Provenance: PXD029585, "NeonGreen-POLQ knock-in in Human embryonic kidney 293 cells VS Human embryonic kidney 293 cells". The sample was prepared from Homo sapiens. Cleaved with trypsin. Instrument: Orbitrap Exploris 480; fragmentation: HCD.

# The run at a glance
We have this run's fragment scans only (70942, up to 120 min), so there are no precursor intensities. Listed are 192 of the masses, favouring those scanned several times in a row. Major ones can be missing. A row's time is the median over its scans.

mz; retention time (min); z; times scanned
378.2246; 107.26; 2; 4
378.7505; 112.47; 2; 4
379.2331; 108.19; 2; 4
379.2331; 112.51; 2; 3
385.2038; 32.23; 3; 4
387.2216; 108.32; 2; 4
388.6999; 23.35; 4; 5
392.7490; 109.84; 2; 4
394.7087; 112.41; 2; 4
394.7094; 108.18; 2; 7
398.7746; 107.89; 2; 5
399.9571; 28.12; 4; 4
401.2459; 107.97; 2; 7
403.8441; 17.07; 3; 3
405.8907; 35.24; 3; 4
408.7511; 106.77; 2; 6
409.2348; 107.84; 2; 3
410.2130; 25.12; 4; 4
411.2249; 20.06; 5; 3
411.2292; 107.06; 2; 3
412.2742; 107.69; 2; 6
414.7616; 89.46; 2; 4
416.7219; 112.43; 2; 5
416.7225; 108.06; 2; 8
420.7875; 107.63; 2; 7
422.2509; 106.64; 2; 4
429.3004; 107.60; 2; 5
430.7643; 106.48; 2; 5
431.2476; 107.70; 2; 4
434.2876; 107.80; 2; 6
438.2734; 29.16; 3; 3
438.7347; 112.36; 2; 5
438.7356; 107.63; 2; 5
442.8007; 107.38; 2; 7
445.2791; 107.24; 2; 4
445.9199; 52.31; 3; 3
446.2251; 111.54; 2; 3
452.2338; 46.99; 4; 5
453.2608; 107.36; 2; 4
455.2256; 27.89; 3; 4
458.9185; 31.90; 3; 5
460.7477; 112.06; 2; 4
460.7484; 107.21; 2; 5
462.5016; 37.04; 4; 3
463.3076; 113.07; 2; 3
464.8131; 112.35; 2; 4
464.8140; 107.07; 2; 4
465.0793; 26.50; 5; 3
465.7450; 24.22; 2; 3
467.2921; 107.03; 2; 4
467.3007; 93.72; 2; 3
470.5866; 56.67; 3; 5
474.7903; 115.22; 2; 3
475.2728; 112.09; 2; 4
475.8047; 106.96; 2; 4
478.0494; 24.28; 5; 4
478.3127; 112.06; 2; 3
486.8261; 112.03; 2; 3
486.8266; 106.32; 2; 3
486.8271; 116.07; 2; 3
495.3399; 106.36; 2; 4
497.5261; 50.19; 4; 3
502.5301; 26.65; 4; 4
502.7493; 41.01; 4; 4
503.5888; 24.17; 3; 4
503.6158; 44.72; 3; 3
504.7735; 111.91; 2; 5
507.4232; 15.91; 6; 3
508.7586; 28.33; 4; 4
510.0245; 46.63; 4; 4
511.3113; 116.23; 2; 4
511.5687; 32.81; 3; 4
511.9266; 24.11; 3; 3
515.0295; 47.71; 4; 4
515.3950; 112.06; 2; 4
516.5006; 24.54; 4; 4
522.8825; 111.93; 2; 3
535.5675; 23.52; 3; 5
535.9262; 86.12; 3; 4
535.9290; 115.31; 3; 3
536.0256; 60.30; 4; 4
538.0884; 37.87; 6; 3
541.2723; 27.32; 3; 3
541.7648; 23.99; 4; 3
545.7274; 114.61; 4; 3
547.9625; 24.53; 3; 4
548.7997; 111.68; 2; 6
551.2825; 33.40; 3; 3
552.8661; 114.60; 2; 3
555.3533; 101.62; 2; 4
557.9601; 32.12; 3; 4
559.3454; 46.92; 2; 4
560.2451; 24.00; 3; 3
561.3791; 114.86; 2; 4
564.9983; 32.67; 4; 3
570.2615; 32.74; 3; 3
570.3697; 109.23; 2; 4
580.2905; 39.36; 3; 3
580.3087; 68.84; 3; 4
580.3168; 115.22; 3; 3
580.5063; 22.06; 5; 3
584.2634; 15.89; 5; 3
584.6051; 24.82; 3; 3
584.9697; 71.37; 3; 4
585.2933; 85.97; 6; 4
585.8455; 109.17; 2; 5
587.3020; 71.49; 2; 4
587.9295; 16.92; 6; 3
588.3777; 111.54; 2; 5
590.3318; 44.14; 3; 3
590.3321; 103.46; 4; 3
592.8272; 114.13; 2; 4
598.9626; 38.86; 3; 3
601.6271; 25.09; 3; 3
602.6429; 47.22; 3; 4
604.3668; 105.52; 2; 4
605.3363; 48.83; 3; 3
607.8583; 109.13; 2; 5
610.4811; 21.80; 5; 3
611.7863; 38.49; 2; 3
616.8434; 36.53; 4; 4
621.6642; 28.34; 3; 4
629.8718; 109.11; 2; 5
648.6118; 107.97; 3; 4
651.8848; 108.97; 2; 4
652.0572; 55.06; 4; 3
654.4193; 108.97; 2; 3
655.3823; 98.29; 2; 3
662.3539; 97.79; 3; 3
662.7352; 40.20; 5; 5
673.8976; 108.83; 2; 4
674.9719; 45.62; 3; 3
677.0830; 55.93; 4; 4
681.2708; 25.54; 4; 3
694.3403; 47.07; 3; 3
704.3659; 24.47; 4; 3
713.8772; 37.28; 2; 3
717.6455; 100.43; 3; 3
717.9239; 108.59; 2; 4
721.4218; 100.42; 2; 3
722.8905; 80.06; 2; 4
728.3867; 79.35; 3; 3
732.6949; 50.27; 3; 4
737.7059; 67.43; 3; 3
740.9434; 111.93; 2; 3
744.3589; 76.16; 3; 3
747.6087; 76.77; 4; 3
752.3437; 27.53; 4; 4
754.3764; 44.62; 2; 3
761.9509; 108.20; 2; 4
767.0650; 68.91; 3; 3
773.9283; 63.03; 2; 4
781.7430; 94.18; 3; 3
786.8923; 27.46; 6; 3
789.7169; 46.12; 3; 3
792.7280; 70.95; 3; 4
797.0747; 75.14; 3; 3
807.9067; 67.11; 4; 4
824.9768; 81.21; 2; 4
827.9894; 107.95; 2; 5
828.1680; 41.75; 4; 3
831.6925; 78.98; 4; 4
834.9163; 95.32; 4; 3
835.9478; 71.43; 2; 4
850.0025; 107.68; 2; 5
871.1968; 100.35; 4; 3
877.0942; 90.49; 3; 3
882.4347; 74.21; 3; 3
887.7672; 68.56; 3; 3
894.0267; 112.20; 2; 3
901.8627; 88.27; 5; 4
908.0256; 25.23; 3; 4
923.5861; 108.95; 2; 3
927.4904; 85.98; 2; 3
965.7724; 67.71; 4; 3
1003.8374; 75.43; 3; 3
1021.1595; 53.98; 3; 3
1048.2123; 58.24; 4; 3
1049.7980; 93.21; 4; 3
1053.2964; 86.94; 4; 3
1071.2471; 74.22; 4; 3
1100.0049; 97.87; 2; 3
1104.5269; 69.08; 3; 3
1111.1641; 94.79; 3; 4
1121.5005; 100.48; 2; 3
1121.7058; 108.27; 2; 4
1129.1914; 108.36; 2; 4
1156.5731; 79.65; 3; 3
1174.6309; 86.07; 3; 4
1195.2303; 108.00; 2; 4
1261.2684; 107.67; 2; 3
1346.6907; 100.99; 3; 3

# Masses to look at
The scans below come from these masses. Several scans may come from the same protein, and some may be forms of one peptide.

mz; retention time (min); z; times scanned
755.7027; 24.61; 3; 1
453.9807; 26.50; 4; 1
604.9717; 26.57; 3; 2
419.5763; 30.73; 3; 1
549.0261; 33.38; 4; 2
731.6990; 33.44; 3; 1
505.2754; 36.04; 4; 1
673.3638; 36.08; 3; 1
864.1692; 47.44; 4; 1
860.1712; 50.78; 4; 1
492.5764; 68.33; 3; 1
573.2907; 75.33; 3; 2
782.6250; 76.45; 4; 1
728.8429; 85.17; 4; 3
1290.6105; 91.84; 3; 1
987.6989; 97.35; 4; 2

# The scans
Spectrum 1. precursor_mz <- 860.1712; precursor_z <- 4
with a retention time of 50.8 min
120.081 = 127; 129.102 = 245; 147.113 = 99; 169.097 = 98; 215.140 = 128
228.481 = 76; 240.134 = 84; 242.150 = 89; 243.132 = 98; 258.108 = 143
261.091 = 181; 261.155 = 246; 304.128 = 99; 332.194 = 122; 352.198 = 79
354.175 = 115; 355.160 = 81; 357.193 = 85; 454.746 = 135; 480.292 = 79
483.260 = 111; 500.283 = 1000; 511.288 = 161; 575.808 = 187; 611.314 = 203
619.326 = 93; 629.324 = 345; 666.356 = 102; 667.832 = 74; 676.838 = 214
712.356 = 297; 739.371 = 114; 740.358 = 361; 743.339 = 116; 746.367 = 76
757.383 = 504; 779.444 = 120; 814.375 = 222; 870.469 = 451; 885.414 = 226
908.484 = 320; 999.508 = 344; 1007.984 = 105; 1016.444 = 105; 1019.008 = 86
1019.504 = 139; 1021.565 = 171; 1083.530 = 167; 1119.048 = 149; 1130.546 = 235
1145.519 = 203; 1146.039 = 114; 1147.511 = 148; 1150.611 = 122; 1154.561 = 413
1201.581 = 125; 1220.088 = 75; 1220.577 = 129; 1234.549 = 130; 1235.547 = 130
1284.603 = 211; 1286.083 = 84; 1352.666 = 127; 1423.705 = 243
Ions assigned: y5 500.283 | y7 757.383 | y8 870.469 | b21^2 1154.561 | y7-17 740.358 | y6 629.324 | y9 999.508 | b8 908.484 | b13^2 712.356 | y2 261.155 | y1-18 129.102 | b13 1423.705 | y10 1130.546 | y16-17^2 885.414 | b12^2 676.838 | b23^2 1284.603 | y6-18 611.314 | b10^2 575.808 | internal-ME 261.091 | b9 1021.565 | b19^2 1083.530 | b9^2 511.288 | b20^2 1119.048 | internal-EQ 258.108 | b18^2+i 1019.504 | b8^2 454.746 | b2 215.140 | b12 1352.666 | y11 1201.581 | b10 1150.611 | y3 332.194 | b7 779.444 | internal-PMKEQE 743.339 | internal-PAAN 354.175 | y7-18 739.371 | b21-17^2 1146.039 | y5-17 483.260 | y18^2 1007.984 | b6 666.356 | y1 147.113 | internal-EI 243.132 | internal-AP 169.097 | b11^2 619.326 | internal-IQ 242.150 | b18^2 1019.008 | internal-PMK 357.193 | internal-PAA 240.134 | internal-QEP 355.160 | b3 352.198 | b4 480.292 | b20^3 746.367 | b22^2 1220.088 | b12-18^2 667.832
Peptide call: ITHKGEIEIESDAPMKEQEAAMEIQEPAANK
P(correct): 0.99
Other possibilities: none
Protein: PHD finger protein 3 (PHF3, Q92576)

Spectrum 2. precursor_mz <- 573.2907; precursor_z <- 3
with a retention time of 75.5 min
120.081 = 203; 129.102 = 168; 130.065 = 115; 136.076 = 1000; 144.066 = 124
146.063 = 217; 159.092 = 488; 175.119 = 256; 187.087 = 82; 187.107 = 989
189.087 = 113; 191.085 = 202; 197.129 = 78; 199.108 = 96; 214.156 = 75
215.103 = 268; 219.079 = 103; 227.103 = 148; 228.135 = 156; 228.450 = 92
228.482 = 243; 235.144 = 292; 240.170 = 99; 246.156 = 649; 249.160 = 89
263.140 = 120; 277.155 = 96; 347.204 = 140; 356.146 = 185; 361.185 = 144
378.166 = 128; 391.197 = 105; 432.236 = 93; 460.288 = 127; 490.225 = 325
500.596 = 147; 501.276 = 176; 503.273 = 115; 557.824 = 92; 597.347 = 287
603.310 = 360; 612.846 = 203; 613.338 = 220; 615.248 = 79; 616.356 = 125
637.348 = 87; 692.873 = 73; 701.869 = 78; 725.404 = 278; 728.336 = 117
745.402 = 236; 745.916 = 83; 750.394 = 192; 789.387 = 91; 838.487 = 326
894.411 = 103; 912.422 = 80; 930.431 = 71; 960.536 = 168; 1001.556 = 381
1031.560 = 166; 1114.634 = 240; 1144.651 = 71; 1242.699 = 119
Ions assigned: W immonium 159.092 | y1 175.119 | y6 745.402 | a2 191.085 | y13^2 750.394 | y8 960.536 | y9 1031.560 | y13^3 500.596 | y5 616.356 | y4 503.273 | b2 219.079 | y3 432.236 | y11^2 637.348 | y12^2 701.869 | y12-18^2 692.873 | y10 1144.651
Peptide call: MSPEELASKELAAWR
P(correct): 0.99
Other possibilities: none
Protein: PHD finger protein 3 (PHF3, Q92576)
Likely also present: DVYVQLYLQHLTAR/3 at m/z 573.65, with b2 215.103 | y2 246.156 | y3 347.204 | b3 378.166 | y4 460.288 | y5 597.347 | y6 725.404 | y7 838.487 | y8 1001.556 | y9 1114.634 | y10 1242.699

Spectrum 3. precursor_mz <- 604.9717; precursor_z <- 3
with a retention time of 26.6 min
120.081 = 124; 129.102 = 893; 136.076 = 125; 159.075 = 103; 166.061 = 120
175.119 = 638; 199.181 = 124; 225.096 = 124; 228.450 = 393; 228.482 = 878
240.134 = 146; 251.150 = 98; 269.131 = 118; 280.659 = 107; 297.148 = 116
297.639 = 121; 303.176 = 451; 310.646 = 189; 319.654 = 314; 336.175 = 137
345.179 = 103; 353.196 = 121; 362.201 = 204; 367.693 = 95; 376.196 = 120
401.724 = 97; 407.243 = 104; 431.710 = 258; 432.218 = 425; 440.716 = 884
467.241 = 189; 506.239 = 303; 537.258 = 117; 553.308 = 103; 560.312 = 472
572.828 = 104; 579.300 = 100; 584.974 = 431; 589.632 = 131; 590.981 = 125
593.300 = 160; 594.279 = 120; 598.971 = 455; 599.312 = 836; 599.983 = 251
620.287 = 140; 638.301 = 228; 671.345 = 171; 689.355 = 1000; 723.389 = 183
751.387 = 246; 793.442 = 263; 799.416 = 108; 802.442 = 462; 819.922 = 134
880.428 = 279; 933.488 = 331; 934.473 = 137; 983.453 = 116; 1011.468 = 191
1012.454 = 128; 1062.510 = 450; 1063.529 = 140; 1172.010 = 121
Ions assigned: y5 689.355 | b7^2 440.716 | y1 175.119 | y4 560.312 | y6 802.442 | p-18^3 598.971 | y2 303.176 | y8 1062.510 | y3 432.218 | y7 933.488 | b5^2 319.654 | b8^2 506.239 | b7 880.428 | b7-18^2 431.710 | b6 751.387 | b5 638.301 | b8 1011.468 | b5-18^2 310.646 | y7^2 467.241 | a6 723.389 | y5-18 671.345 | b5-18 620.287 | y5-18^2 336.175 | b6^2 376.196 | b4^2 269.131 | b4 537.258 | y4^2 280.659 | y5^2 345.179 | y9-18^2 579.300 | y6^2 401.724
Peptide call: ENRHTIEMIEKEQR
P(correct): 0.99
Other possibilities: none
Protein: PHD finger protein 3 (PHF3, Q92576)

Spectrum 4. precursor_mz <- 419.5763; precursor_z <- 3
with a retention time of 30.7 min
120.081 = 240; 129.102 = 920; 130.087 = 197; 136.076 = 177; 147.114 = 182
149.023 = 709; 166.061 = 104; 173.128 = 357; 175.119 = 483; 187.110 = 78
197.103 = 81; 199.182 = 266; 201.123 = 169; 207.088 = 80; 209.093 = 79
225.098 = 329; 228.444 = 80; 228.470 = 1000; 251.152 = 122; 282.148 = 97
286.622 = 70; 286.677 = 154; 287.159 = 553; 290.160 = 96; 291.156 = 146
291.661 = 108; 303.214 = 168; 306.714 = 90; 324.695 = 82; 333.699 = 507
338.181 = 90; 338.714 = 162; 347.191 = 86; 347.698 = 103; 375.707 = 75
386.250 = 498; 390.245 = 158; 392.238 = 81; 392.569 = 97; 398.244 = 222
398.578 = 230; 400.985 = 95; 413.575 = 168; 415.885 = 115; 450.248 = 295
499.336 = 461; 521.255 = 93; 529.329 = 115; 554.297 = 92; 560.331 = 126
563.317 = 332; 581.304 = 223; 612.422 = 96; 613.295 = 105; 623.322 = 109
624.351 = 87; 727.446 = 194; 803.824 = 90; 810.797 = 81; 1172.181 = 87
Ions assigned: y3-64 386.250 | y1 175.119 | y4-64 499.336 | b2 225.098 | y3 450.248 | p-64^3+i 398.578 | b5 581.304 | p-64^3 398.244 | y6-64 727.446 | p-18^3 413.575 | y2 303.214 | y5^2 338.714 | b5^2 291.156 | y9^2 560.331 | b6^2 347.698 | b5-18^2 282.148 | y5-64 612.422 | y5-64^2 306.714 | b3 338.181 | a2 197.103 | b2-18 207.088
Peptide call: HSLKDILM[Oxidation]KR
P(correct): 0.99
Other possibilities: none
Protein: PHD finger protein 3 (PHF3, Q92576)

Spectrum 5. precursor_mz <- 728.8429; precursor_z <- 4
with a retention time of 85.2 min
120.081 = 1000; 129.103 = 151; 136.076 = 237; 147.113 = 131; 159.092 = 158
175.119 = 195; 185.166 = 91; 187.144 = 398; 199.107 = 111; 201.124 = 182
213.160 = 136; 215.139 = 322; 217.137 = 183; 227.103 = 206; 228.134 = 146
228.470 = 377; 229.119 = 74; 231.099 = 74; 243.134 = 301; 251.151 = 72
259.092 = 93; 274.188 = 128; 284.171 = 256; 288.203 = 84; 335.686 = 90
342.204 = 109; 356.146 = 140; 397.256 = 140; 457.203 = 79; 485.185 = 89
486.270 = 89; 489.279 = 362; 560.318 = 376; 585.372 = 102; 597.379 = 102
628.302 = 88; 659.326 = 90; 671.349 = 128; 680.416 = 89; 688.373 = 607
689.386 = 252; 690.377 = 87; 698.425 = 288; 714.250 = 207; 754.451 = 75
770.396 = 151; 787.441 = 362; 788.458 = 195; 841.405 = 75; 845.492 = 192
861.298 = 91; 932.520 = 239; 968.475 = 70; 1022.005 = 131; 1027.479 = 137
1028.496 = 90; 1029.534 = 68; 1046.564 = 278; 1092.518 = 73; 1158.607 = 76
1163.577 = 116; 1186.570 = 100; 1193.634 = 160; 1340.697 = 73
Ions assigned: F immonium 120.081 | a2 215.139 | b2 243.134 | y6 698.425 | y9 1046.564 | y2 284.171 | y8 932.520 | y7 845.492 | y10 1193.634 | y1-18 129.103 | y3 397.256 | internal-PEE 356.146 | y17^2 1027.479 | y1 147.113 | b3 342.204 | y5 597.379 | b6 659.326 | y6-18 680.416 | internal-PEEE 485.185 | y11 1340.697 | y9-17 1029.534
Peptide call: IEVSTEEAPEEENDFFNSFTTVLHK
P(correct): 0.99
Other possibilities: none
Protein: PHD finger protein 3 (PHF3, Q92576)

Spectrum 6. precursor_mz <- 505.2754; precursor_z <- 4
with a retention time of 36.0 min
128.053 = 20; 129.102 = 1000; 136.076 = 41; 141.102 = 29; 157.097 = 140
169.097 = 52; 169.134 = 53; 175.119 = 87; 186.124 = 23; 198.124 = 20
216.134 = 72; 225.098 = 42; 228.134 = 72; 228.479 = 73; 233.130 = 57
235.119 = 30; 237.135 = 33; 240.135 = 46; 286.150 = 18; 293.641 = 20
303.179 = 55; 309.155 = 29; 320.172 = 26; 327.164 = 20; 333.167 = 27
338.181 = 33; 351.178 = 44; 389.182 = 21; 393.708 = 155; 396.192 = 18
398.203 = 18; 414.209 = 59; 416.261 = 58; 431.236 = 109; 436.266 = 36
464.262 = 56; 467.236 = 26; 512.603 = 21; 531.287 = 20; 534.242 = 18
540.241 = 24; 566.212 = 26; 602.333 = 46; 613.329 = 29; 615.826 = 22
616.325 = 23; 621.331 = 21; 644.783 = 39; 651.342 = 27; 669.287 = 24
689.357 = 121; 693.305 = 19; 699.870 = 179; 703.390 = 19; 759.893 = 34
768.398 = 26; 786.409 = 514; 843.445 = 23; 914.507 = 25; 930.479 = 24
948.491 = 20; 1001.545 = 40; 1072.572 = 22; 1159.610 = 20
Ions assigned: a2 129.102 | y7 786.409 | y14^2 699.870 | y7^2 393.708 | b2 157.097 | y6 689.357 | y1 175.119 | internal-SK 216.134 | internal-LN 228.134 | y3 416.261 | internal-LNVH 464.262 | internal-PA 169.097 | internal-PAA 240.135 | internal-NVH 351.178 | y9 1001.545 | y15-17^2 759.893 | internal-VH 237.135 | internal-HP 235.119 | internal-PA-28 141.102 | y13^2 651.342 | y15^2 768.398 | y8 914.507 | y12^2+i 616.325 | y12^2 615.826 | y10 1072.572 | y15^3 512.603 | y18^3 621.331 | y4 531.287 | y11 1159.610 | internal-SK-18 198.124 | internal-PAAS 327.164 | internal-PAASA 398.203
Peptide call: GVLNVHPAASASKPSADQIR
P(correct): 0.98
Other possibilities: none
Protein: PHD finger protein 3 (PHF3, Q92576)

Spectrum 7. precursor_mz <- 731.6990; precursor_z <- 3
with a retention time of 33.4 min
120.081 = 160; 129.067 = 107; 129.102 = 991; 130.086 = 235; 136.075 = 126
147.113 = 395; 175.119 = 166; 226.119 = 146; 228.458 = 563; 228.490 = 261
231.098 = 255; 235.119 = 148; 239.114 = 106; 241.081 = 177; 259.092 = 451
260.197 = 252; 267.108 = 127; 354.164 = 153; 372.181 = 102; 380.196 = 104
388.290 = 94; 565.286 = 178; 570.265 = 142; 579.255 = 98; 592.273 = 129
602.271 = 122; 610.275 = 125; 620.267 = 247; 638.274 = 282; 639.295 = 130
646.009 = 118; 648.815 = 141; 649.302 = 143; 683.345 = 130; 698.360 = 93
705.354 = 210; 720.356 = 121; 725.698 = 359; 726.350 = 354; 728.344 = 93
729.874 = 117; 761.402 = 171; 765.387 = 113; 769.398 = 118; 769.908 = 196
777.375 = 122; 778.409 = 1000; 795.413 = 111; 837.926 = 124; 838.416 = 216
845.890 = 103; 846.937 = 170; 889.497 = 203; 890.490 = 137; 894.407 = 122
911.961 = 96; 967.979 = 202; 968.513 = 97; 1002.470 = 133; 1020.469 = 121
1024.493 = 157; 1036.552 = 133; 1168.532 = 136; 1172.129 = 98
Ions assigned: y13^2 778.409 | y1-18 129.102 | b2 259.092 | y1 147.113 | p-18^3 725.698 | b5 638.274 | a2 231.098 | y2 260.197 | b5-18 620.267 | y1-17 130.086 | y14-17^2 838.416 | y7 889.497 | b2-18 241.081 | y6 761.402 | y14^2 846.937 | F immonium 120.081 | b3-18 354.164 | internal-HP 235.119 | b10-18^2 570.265 | y8 1036.552 | internal-EH 267.108 | y14-18^2 837.926 | b15-18^2 894.407 | b9 1020.469 | y13-18^2 769.398 | y12^2 729.874 | internal-EH-28 239.114 | b14^2 845.890 | b3 372.181 | b10^2 579.255 | y3 388.290
Peptide call: EELEHPGVEHFKEEDKLK
P(correct): 0.99
Other possibilities: none
Protein: PHD finger protein 3 (PHF3, Q92576)

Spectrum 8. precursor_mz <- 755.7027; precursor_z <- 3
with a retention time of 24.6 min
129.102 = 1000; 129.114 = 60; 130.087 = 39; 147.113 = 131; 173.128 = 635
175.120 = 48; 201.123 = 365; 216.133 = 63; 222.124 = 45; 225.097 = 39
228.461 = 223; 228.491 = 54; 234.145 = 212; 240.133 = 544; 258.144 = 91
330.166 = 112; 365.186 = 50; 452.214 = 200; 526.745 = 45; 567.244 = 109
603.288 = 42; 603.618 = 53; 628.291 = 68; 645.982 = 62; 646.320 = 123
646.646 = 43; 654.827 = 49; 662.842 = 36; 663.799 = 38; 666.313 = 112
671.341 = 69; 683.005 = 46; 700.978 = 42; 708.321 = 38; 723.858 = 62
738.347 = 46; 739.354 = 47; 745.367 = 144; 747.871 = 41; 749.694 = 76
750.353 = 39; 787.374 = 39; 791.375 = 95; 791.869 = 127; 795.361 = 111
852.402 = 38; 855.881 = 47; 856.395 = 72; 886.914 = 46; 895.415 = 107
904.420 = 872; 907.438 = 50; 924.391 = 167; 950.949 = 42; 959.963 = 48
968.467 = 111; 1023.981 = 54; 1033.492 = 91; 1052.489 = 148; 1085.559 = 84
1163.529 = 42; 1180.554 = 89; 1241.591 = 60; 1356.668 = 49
Ions assigned: y1-18 129.102 | y16^2 904.420 | a2 173.128 | internal-EK-18 240.133 | b2 201.123 | y2 234.145 | y4 452.214 | y8 924.391 | y9 1052.489 | y1 147.113 | b14-17^2 791.869 | y11-17^2 646.320 | b3 330.166 | y6 666.313 | y7 795.361 | y17^2 968.467 | y5 567.244 | y16-18^2 895.415 | y14^2 791.375 | internal-EK 258.144 | y10 1180.554 | b10 1085.559 | p-18^3 749.694 | b12^2 671.341 | internal-PEGSEK 628.291 | y2-18 216.133 | y17^3 645.982 | y18-18^2 1023.981 | y3 365.186 | b16^2 907.438 | y11^2 654.827 | y17-17^2 959.963 | y15^2 855.881 | y9^2 526.745 | y10-17 1163.529 | b17^2 950.949 | y1-17 130.087 | b12-17^2 662.842
Peptide call: SLEKPEGSEKQKEEVDSMSK
P(correct): 0.99
Other possibilities: none
Protein: PHD finger protein 3 (PHF3, Q92576)

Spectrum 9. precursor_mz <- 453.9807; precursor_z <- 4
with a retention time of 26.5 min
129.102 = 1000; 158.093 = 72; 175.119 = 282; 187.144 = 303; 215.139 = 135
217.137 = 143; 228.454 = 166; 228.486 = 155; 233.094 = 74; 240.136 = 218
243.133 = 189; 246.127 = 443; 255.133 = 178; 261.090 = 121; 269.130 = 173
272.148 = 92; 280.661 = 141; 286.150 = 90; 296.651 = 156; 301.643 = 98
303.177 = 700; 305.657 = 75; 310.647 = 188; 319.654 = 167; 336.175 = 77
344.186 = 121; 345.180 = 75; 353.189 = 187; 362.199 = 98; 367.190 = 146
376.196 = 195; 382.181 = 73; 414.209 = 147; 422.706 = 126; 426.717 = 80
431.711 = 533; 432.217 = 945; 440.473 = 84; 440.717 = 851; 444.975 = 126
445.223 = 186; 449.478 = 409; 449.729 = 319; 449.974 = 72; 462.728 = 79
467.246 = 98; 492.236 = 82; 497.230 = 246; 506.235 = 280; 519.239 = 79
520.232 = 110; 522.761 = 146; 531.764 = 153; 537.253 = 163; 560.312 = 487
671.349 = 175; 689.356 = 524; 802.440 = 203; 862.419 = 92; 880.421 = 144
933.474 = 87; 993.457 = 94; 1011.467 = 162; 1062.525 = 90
The same neutral mass as scan 3, in a different charge state and at about the same time. Shared peaks include that scan's y4, y4^2, y5, y5^2, y6, y7, y7^2 and y8.
Ions assigned: y3 432.217 | b7^2 440.717 | y2 303.177 | b7-18^2 431.711 | y5 689.356 | y4 560.312 | p-18^4 449.478 | p-17^4 449.729 | internal-TI-28 187.144 | y1 175.119 | b8^2 506.235 | b8-18^2 497.230 | y6 802.440 | b6^2 376.196 | internal-IE 243.133 | b5-18^2 310.647 | y5-18 671.349 | b4^2 269.130 | b5^2 319.654 | b4 537.253 | b8 1011.467 | y8^2 531.764 | y3-18 414.209 | b6-18^2 367.190 | y8-18^2 522.761 | b7 880.421 | y4^2 280.661 | internal-TI 215.139 | internal-EM 261.090 | b4-17 520.232 | y7^2 467.246 | b8-18 993.457 | b7-18 862.419 | y4-17^2 272.148 | y8 1062.525 | y2-17 286.150 | y7 933.474 | b4-18 519.239 | y5-18^2 336.175 | y5^2 345.180 | internal-EM-28 233.094 | b3-18 382.181 | y1-17 158.093
Peptide call: ENRHTIEMIEKEQR
P(correct): 0.99
Other possibilities: none
Protein: PHD finger protein 3 (PHF3, Q92576)

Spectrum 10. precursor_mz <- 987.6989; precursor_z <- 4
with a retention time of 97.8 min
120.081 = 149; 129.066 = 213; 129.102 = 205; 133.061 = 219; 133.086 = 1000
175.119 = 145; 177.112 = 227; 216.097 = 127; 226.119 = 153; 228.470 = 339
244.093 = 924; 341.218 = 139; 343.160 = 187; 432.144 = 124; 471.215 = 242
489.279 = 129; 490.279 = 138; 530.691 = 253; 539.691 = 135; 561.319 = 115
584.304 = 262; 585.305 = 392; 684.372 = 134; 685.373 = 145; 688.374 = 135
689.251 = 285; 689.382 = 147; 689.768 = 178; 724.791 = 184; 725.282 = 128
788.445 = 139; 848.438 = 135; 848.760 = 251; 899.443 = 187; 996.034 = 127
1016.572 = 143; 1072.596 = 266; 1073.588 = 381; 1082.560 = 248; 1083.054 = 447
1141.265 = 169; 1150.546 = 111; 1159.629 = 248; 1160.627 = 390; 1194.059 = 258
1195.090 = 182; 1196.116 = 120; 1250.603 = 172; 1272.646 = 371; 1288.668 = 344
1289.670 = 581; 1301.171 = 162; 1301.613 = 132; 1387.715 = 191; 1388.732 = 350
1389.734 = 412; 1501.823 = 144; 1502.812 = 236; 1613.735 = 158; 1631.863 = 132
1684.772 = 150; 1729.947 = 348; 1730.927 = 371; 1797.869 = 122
Ions assigned: y21^2 1194.059 | b9-18^2 530.691 | y1-18 129.102 | y15^2 899.443 | b13^2 724.791 | y10 1250.603 | y13 1613.735 | y14 1684.772 | F immonium 120.081 | b9^2 539.691 | y15 1797.869 | y20^2 1150.546
Peptide call: KHS[Phospho]DNEAESIADALSSTSNILASEFFEEEKQESPK
P(correct): 0.30
Other possibilities: KHSDNEAES[Phospho]IADALSSTSNILASEFFEEEKQESPK 0.25
These differ only in where the modification sits.
Protein: PHD finger protein 3 (PHF3, Q92576), if the peptide is right

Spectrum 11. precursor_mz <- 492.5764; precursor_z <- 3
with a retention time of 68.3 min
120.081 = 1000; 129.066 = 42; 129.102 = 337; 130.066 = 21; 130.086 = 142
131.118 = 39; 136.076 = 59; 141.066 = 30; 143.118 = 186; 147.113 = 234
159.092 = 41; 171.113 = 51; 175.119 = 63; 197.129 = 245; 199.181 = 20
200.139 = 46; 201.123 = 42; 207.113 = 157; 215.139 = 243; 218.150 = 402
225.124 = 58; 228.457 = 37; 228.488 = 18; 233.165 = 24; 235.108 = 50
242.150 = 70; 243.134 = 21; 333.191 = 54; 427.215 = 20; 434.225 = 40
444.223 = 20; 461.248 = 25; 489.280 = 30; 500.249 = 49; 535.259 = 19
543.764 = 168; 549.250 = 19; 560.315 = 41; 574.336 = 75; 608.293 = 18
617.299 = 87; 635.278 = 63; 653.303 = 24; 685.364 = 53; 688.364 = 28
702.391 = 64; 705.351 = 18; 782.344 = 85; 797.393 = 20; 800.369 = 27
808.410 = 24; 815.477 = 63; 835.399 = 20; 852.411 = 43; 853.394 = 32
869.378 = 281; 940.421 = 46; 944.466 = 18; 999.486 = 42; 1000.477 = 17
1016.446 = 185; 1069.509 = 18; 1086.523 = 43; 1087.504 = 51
Ions assigned: F immonium 120.081 | y2 218.150 | y1-18 129.102 | a2 215.139 | y1 147.113 | y9^2 543.764 | internal-FS-28 207.113 | y1-17 130.086 | y10^2 617.299 | b2-18 225.124 | internal-FS 235.108 | y8^2 500.249 | y2-18 200.139 | y9 1086.523 | y8 999.486 | y2-17 201.123 | y4 434.225 | b2 243.134 | y7-17 835.399 | y5 549.250 | y10-18^2 608.293 | y6 705.351
Peptide call: ELFSFFRDTDAK
P(correct): 0.99
Other possibilities: none
Protein: PHD finger protein 3 (PHF3, Q92576)

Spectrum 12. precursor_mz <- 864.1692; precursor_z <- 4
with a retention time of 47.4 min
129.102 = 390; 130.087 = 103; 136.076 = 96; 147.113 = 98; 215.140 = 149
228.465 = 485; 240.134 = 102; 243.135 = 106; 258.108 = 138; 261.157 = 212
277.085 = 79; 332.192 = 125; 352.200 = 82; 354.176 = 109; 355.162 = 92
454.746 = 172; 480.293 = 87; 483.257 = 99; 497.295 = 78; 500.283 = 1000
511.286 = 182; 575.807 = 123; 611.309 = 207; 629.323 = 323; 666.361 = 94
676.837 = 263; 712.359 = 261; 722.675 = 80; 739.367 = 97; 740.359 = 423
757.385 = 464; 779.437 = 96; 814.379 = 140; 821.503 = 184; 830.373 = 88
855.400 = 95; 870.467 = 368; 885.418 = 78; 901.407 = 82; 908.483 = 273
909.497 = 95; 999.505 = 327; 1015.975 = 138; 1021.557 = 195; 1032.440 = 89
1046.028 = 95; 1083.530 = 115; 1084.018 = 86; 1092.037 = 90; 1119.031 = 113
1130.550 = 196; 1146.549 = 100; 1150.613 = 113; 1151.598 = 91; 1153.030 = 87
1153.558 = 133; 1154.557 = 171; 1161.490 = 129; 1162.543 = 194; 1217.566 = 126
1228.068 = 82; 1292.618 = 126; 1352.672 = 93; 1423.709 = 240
Relative to scan 1, the neutral mass is about 15.99 Da heavier. The peaks in common include scan 1's y1, y2, y3, y5, y6, y7, y8 and y9. Shifted by that mass, divided by the ion's charge: scan 1's b22^2 to 1228.068, b23^2 to 1292.618, y10 to 1146.549, y11 to 1217.566, y18^2 to 1015.975.
Ions assigned: y5 500.283 | y7 757.385 | y7-17 740.359 | y1-18 129.102 | y8 870.467 | y9 999.505 | y6 629.323 | b8 908.483 | b12^2 676.837 | b13^2 712.359 | b13 1423.709 | y2 261.157 | y6-18 611.309 | b9 1021.557 | b9^2 511.286 | b8^2 454.746 | b21^2 1154.557 | b2 215.140 | y18^2 1015.975 | internal-EQ 258.108 | b23^2 1292.618 | y11 1217.566 | y3 332.192 | b10^2 575.807 | b19^2 1083.530 | b20^2 1119.031 | b10 1150.613 | internal-PAAN 354.176 | internal-EI 243.135 | y1-17 130.087 | internal-PAA 240.134 | y10 1146.549 | y5-17 483.257 | y1 147.113 | y7-18 739.367 | b7 779.437 | b6 666.361 | b12 1352.672 | internal-QEP 355.162 | b4 480.293 | b22^2 1228.068 | b3 352.200 | b19^3 722.675 | internal-M[Oxidation]E 277.085
Peptide call: ITHKGEIEIESDAPMKEQEAAM[Oxidation]EIQEPAANK
P(correct): 0.98
Other possibilities: none
Protein: PHD finger protein 3 (PHF3, Q92576)

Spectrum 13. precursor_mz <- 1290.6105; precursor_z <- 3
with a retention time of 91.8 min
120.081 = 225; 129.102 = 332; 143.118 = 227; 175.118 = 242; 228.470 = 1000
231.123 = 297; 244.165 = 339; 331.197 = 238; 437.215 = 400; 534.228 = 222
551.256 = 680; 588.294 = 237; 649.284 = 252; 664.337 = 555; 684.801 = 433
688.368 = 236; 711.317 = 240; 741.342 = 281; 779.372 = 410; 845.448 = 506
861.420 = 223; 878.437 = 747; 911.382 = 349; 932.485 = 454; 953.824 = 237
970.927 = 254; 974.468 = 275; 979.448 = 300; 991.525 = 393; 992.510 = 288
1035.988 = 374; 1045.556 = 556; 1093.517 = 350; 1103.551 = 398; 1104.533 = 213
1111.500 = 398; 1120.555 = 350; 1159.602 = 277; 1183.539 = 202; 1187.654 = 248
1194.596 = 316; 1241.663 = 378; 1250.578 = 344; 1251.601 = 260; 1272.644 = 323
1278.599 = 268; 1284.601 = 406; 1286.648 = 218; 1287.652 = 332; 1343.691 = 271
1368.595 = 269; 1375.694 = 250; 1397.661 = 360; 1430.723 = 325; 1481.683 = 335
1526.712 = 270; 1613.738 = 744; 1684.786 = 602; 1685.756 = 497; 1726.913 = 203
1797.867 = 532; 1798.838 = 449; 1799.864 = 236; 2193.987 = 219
Ions assigned: y13 1613.738 | y14 1684.786 | y15 1797.867 | y7 845.448 | b13^2 684.801 | b10 1111.500 | b20^2 1035.988 | y11 1397.661 | b8 911.382 | y10 1250.578 | y2 244.165 | b14 1481.683 | y1-18 129.102 | b19^2 979.448 | b14^2 741.342 | y8 974.468 | y12 1526.712 | b13 1368.595 | b19-17^2 970.927 | b12^2 649.284 | b6 711.317 | y3 331.197 | y5 588.294 | F immonium 120.081
Peptide call: KHSDNEAESIADALSSTSNILASEFFEEEKQESPK with an M+2 precursor
P(correct): 0.99
Other possibilities: none
Protein: PHD finger protein 3 (PHF3, Q92576)

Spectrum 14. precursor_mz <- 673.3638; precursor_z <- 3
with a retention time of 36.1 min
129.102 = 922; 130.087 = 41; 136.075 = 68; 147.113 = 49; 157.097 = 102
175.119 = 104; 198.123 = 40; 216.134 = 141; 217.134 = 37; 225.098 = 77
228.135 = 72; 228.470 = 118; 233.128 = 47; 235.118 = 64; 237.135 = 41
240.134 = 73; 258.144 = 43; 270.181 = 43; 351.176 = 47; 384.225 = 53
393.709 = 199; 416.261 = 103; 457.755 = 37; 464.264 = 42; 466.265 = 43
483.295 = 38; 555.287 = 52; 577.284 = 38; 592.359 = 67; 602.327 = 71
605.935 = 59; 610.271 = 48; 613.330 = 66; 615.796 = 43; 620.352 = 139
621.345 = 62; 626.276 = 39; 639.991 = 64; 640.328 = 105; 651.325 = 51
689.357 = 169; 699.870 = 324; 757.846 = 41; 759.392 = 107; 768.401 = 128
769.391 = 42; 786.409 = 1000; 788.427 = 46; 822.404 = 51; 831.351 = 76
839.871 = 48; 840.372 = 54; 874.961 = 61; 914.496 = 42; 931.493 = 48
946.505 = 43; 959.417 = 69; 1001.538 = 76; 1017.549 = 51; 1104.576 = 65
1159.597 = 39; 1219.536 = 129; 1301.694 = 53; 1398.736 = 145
The same neutral mass as scan 6, at another charge and at about the same time. Recurring here: scan 6's y6, y7, y7^2, y8, y9, y11, y14^2 and y15^2.
Ions assigned: y7 786.409 | a2 129.102 | y14^2 699.870 | y7^2 393.709 | y6 689.357 | y14 1398.736 | internal-SK 216.134 | b6 620.352 | y15^2 768.401 | y15-18^2 759.392 | y1 175.119 | y3 416.261 | b2 157.097 | y9 1001.538 | internal-PAA 240.134 | internal-LN 228.135 | y5 602.327 | a6 592.359 | b12 1104.576 | internal-HP 235.118 | y17^2 874.961 | y13 1301.694 | b4 384.225 | b11 1017.549 | y18^2 931.493 | internal-NVH 351.176 | b5-17 466.265 | b3 270.181 | b10 946.505 | y8 914.496 | internal-LNVH 464.264 | y7-17 769.391 | internal-VH 237.135 | internal-SK-18 198.123 | y11 1159.597 | b5 483.295 | y8^2 457.755
Peptide call: GVLNVHPAASASKPSADQIR
P(correct): 0.99
Other possibilities: none
Protein: PHD finger protein 3 (PHF3, Q92576)

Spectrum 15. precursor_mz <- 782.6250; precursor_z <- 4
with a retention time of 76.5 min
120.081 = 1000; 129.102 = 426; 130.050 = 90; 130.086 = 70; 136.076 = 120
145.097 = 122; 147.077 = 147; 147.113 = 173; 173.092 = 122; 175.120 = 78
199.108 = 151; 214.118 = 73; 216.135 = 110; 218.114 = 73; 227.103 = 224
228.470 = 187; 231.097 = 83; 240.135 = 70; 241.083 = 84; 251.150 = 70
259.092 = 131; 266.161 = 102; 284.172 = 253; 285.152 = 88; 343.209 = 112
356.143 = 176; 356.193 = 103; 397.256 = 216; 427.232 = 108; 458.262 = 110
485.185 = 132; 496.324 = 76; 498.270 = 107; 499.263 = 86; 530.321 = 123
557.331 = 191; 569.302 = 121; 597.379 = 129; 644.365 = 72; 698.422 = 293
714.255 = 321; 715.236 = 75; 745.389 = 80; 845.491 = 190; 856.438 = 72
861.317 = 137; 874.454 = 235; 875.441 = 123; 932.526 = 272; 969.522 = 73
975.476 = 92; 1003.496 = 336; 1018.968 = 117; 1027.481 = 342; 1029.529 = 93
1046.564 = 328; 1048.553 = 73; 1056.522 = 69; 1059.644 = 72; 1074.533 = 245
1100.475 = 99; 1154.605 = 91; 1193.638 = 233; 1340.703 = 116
Compared with scan 5, the neutral mass is about 215.13 Da heavier. The peaks in common include that scan's y5, y6, y7, y8, y9, y10, y11 and y17^2. Moved by the same mass: scan 5's b2 to 458.262 (b4 here), b3 to 557.331 (b5 here), b6 to 874.454 (b8 here).
Ions assigned: F immonium 120.081 | y1-18 129.102 | y17^2 1027.481 | b9 1003.496 | y9 1046.564 | internal-PEEEND 714.255 | y6 698.422 | y8 932.526 | y2 284.172 | b10 1074.533 | b8 874.454 | y10 1193.638 | internal-PE 227.103 | y3 397.256 | b5 557.331 | y7 845.491 | internal-PEE 356.143 | y1 147.113 | b2-17 199.108 | internal-PEEE 485.185 | internal-EE 259.092 | y5 597.379 | y17-17^2 1018.968 | y11 1340.703 | b4 458.262 | b2 216.135 | y2-18 266.161 | internal-EE-18 241.083 | internal-TE 231.097 | y4 496.324 | b8-18 856.438 | b6 644.365 | internal-LH 251.150 | y1-17 130.086 | b10-18 1056.522
Peptide call: SKIEVSTEEAPEEENDFFNSFTTVLHK
P(correct): 0.99
Other possibilities: none
Protein: PHD finger protein 3 (PHF3, Q92576)

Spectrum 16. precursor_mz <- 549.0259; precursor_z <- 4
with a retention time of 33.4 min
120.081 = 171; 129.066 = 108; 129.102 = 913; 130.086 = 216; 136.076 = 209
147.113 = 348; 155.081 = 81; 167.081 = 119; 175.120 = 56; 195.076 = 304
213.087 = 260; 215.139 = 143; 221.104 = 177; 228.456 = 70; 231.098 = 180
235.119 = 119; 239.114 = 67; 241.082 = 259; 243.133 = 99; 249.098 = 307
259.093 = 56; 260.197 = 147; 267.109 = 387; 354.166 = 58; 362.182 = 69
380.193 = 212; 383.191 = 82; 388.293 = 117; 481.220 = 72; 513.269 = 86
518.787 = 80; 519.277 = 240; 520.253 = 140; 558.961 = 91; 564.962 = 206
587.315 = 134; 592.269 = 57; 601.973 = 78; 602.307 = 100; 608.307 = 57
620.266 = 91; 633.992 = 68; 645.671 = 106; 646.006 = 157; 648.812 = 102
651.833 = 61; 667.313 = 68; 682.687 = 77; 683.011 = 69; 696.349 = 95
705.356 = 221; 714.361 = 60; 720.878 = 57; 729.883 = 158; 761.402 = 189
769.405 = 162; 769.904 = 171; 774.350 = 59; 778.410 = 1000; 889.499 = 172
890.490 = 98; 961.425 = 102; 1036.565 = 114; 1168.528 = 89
Same neutral mass as scan 7, at another charge and at about the same time. Shared peaks include that scan's y1, y2, y3, y6, y7, y8, y12^2 and y13^2.
Ions assigned: y13^2 778.410 | y1-18 129.102 | internal-EH 267.109 | y1 147.113 | internal-EH-18 249.098 | b2-18 241.082 | y13^3 519.277 | y1-17 130.086 | internal-LEH 380.193 | y14^3 564.962 | y6 761.402 | a2 231.098 | y7 889.499 | y13-18^2+i 769.904 | F immonium 120.081 | y13-18^2 769.405 | y12^2 729.883 | y16^3+i 646.006 | y2 260.197 | internal-EL-28 215.139 | internal-PGVEH 520.253 | y9^2 587.315 | internal-HP 235.119 | y3 388.293 | y8 1036.565 | y16^3 645.671 | internal-EL 243.133 | b5-18 620.266 | internal-PGVE 383.191 | internal-PG 155.081 | y8^2 518.787 | internal-LEH-18 362.182 | internal-EH-28 239.114 | y10^2 651.833 | b3-18 354.166 | y12-18^2 720.878 | b2 259.093
Peptide call: EELEHPGVEHFKEEDKLK
P(correct): 0.99
Other possibilities: none
Protein: PHD finger protein 3 (PHF3, Q92576)

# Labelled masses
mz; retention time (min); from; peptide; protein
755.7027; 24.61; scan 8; SLEKPEGSEKQKEEVDSMSK; PHF3
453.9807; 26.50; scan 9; ENRHTIEMIEKEQR; PHF3
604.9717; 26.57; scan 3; ENRHTIEMIEKEQR; PHF3
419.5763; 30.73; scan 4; HSLKDILM[Oxidation]KR; PHF3
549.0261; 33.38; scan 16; EELEHPGVEHFKEEDKLK; PHF3
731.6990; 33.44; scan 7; EELEHPGVEHFKEEDKLK; PHF3
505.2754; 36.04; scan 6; GVLNVHPAASASKPSADQIR; PHF3
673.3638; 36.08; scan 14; GVLNVHPAASASKPSADQIR; PHF3
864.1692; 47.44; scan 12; ITHKGEIEIESDAPMKEQEAAM[Oxidation]EIQEPAANK; PHF3
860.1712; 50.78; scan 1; ITHKGEIEIESDAPMKEQEAAMEIQEPAANK; PHF3
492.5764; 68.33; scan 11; ELFSFFRDTDAK; PHF3
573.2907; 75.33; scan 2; MSPEELASKELAAWR; PHF3
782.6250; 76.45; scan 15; SKIEVSTEEAPEEENDFFNSFTTVLHK; PHF3
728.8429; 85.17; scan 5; IEVSTEEAPEEENDFFNSFTTVLHK; PHF3
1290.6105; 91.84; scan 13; KHSDNEAESIADALSSTSNILASEFFEEEKQESPK with an M+2 precursor; PHF3
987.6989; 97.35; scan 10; KHS[Phospho]DNEAESIADALSSTSNILASEFFEEEKQESPK (only a guess); PHF3, if the peptide is right

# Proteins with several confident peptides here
- Scans 1, 2, 3, 4, 5, 6, 7, 8, 9, 11, 12, 13, 14, 15 and 16: 11 peptides of PHD finger protein 3 (PHF3, Q92576). These scans cover residues 645-662, 909-928, 933-942, 965-976, 1013-1027, 1030-1043, 1053-1103, 1146-1180 and 1382-1408 of its 2039 residues. Scan 10 may belong here too.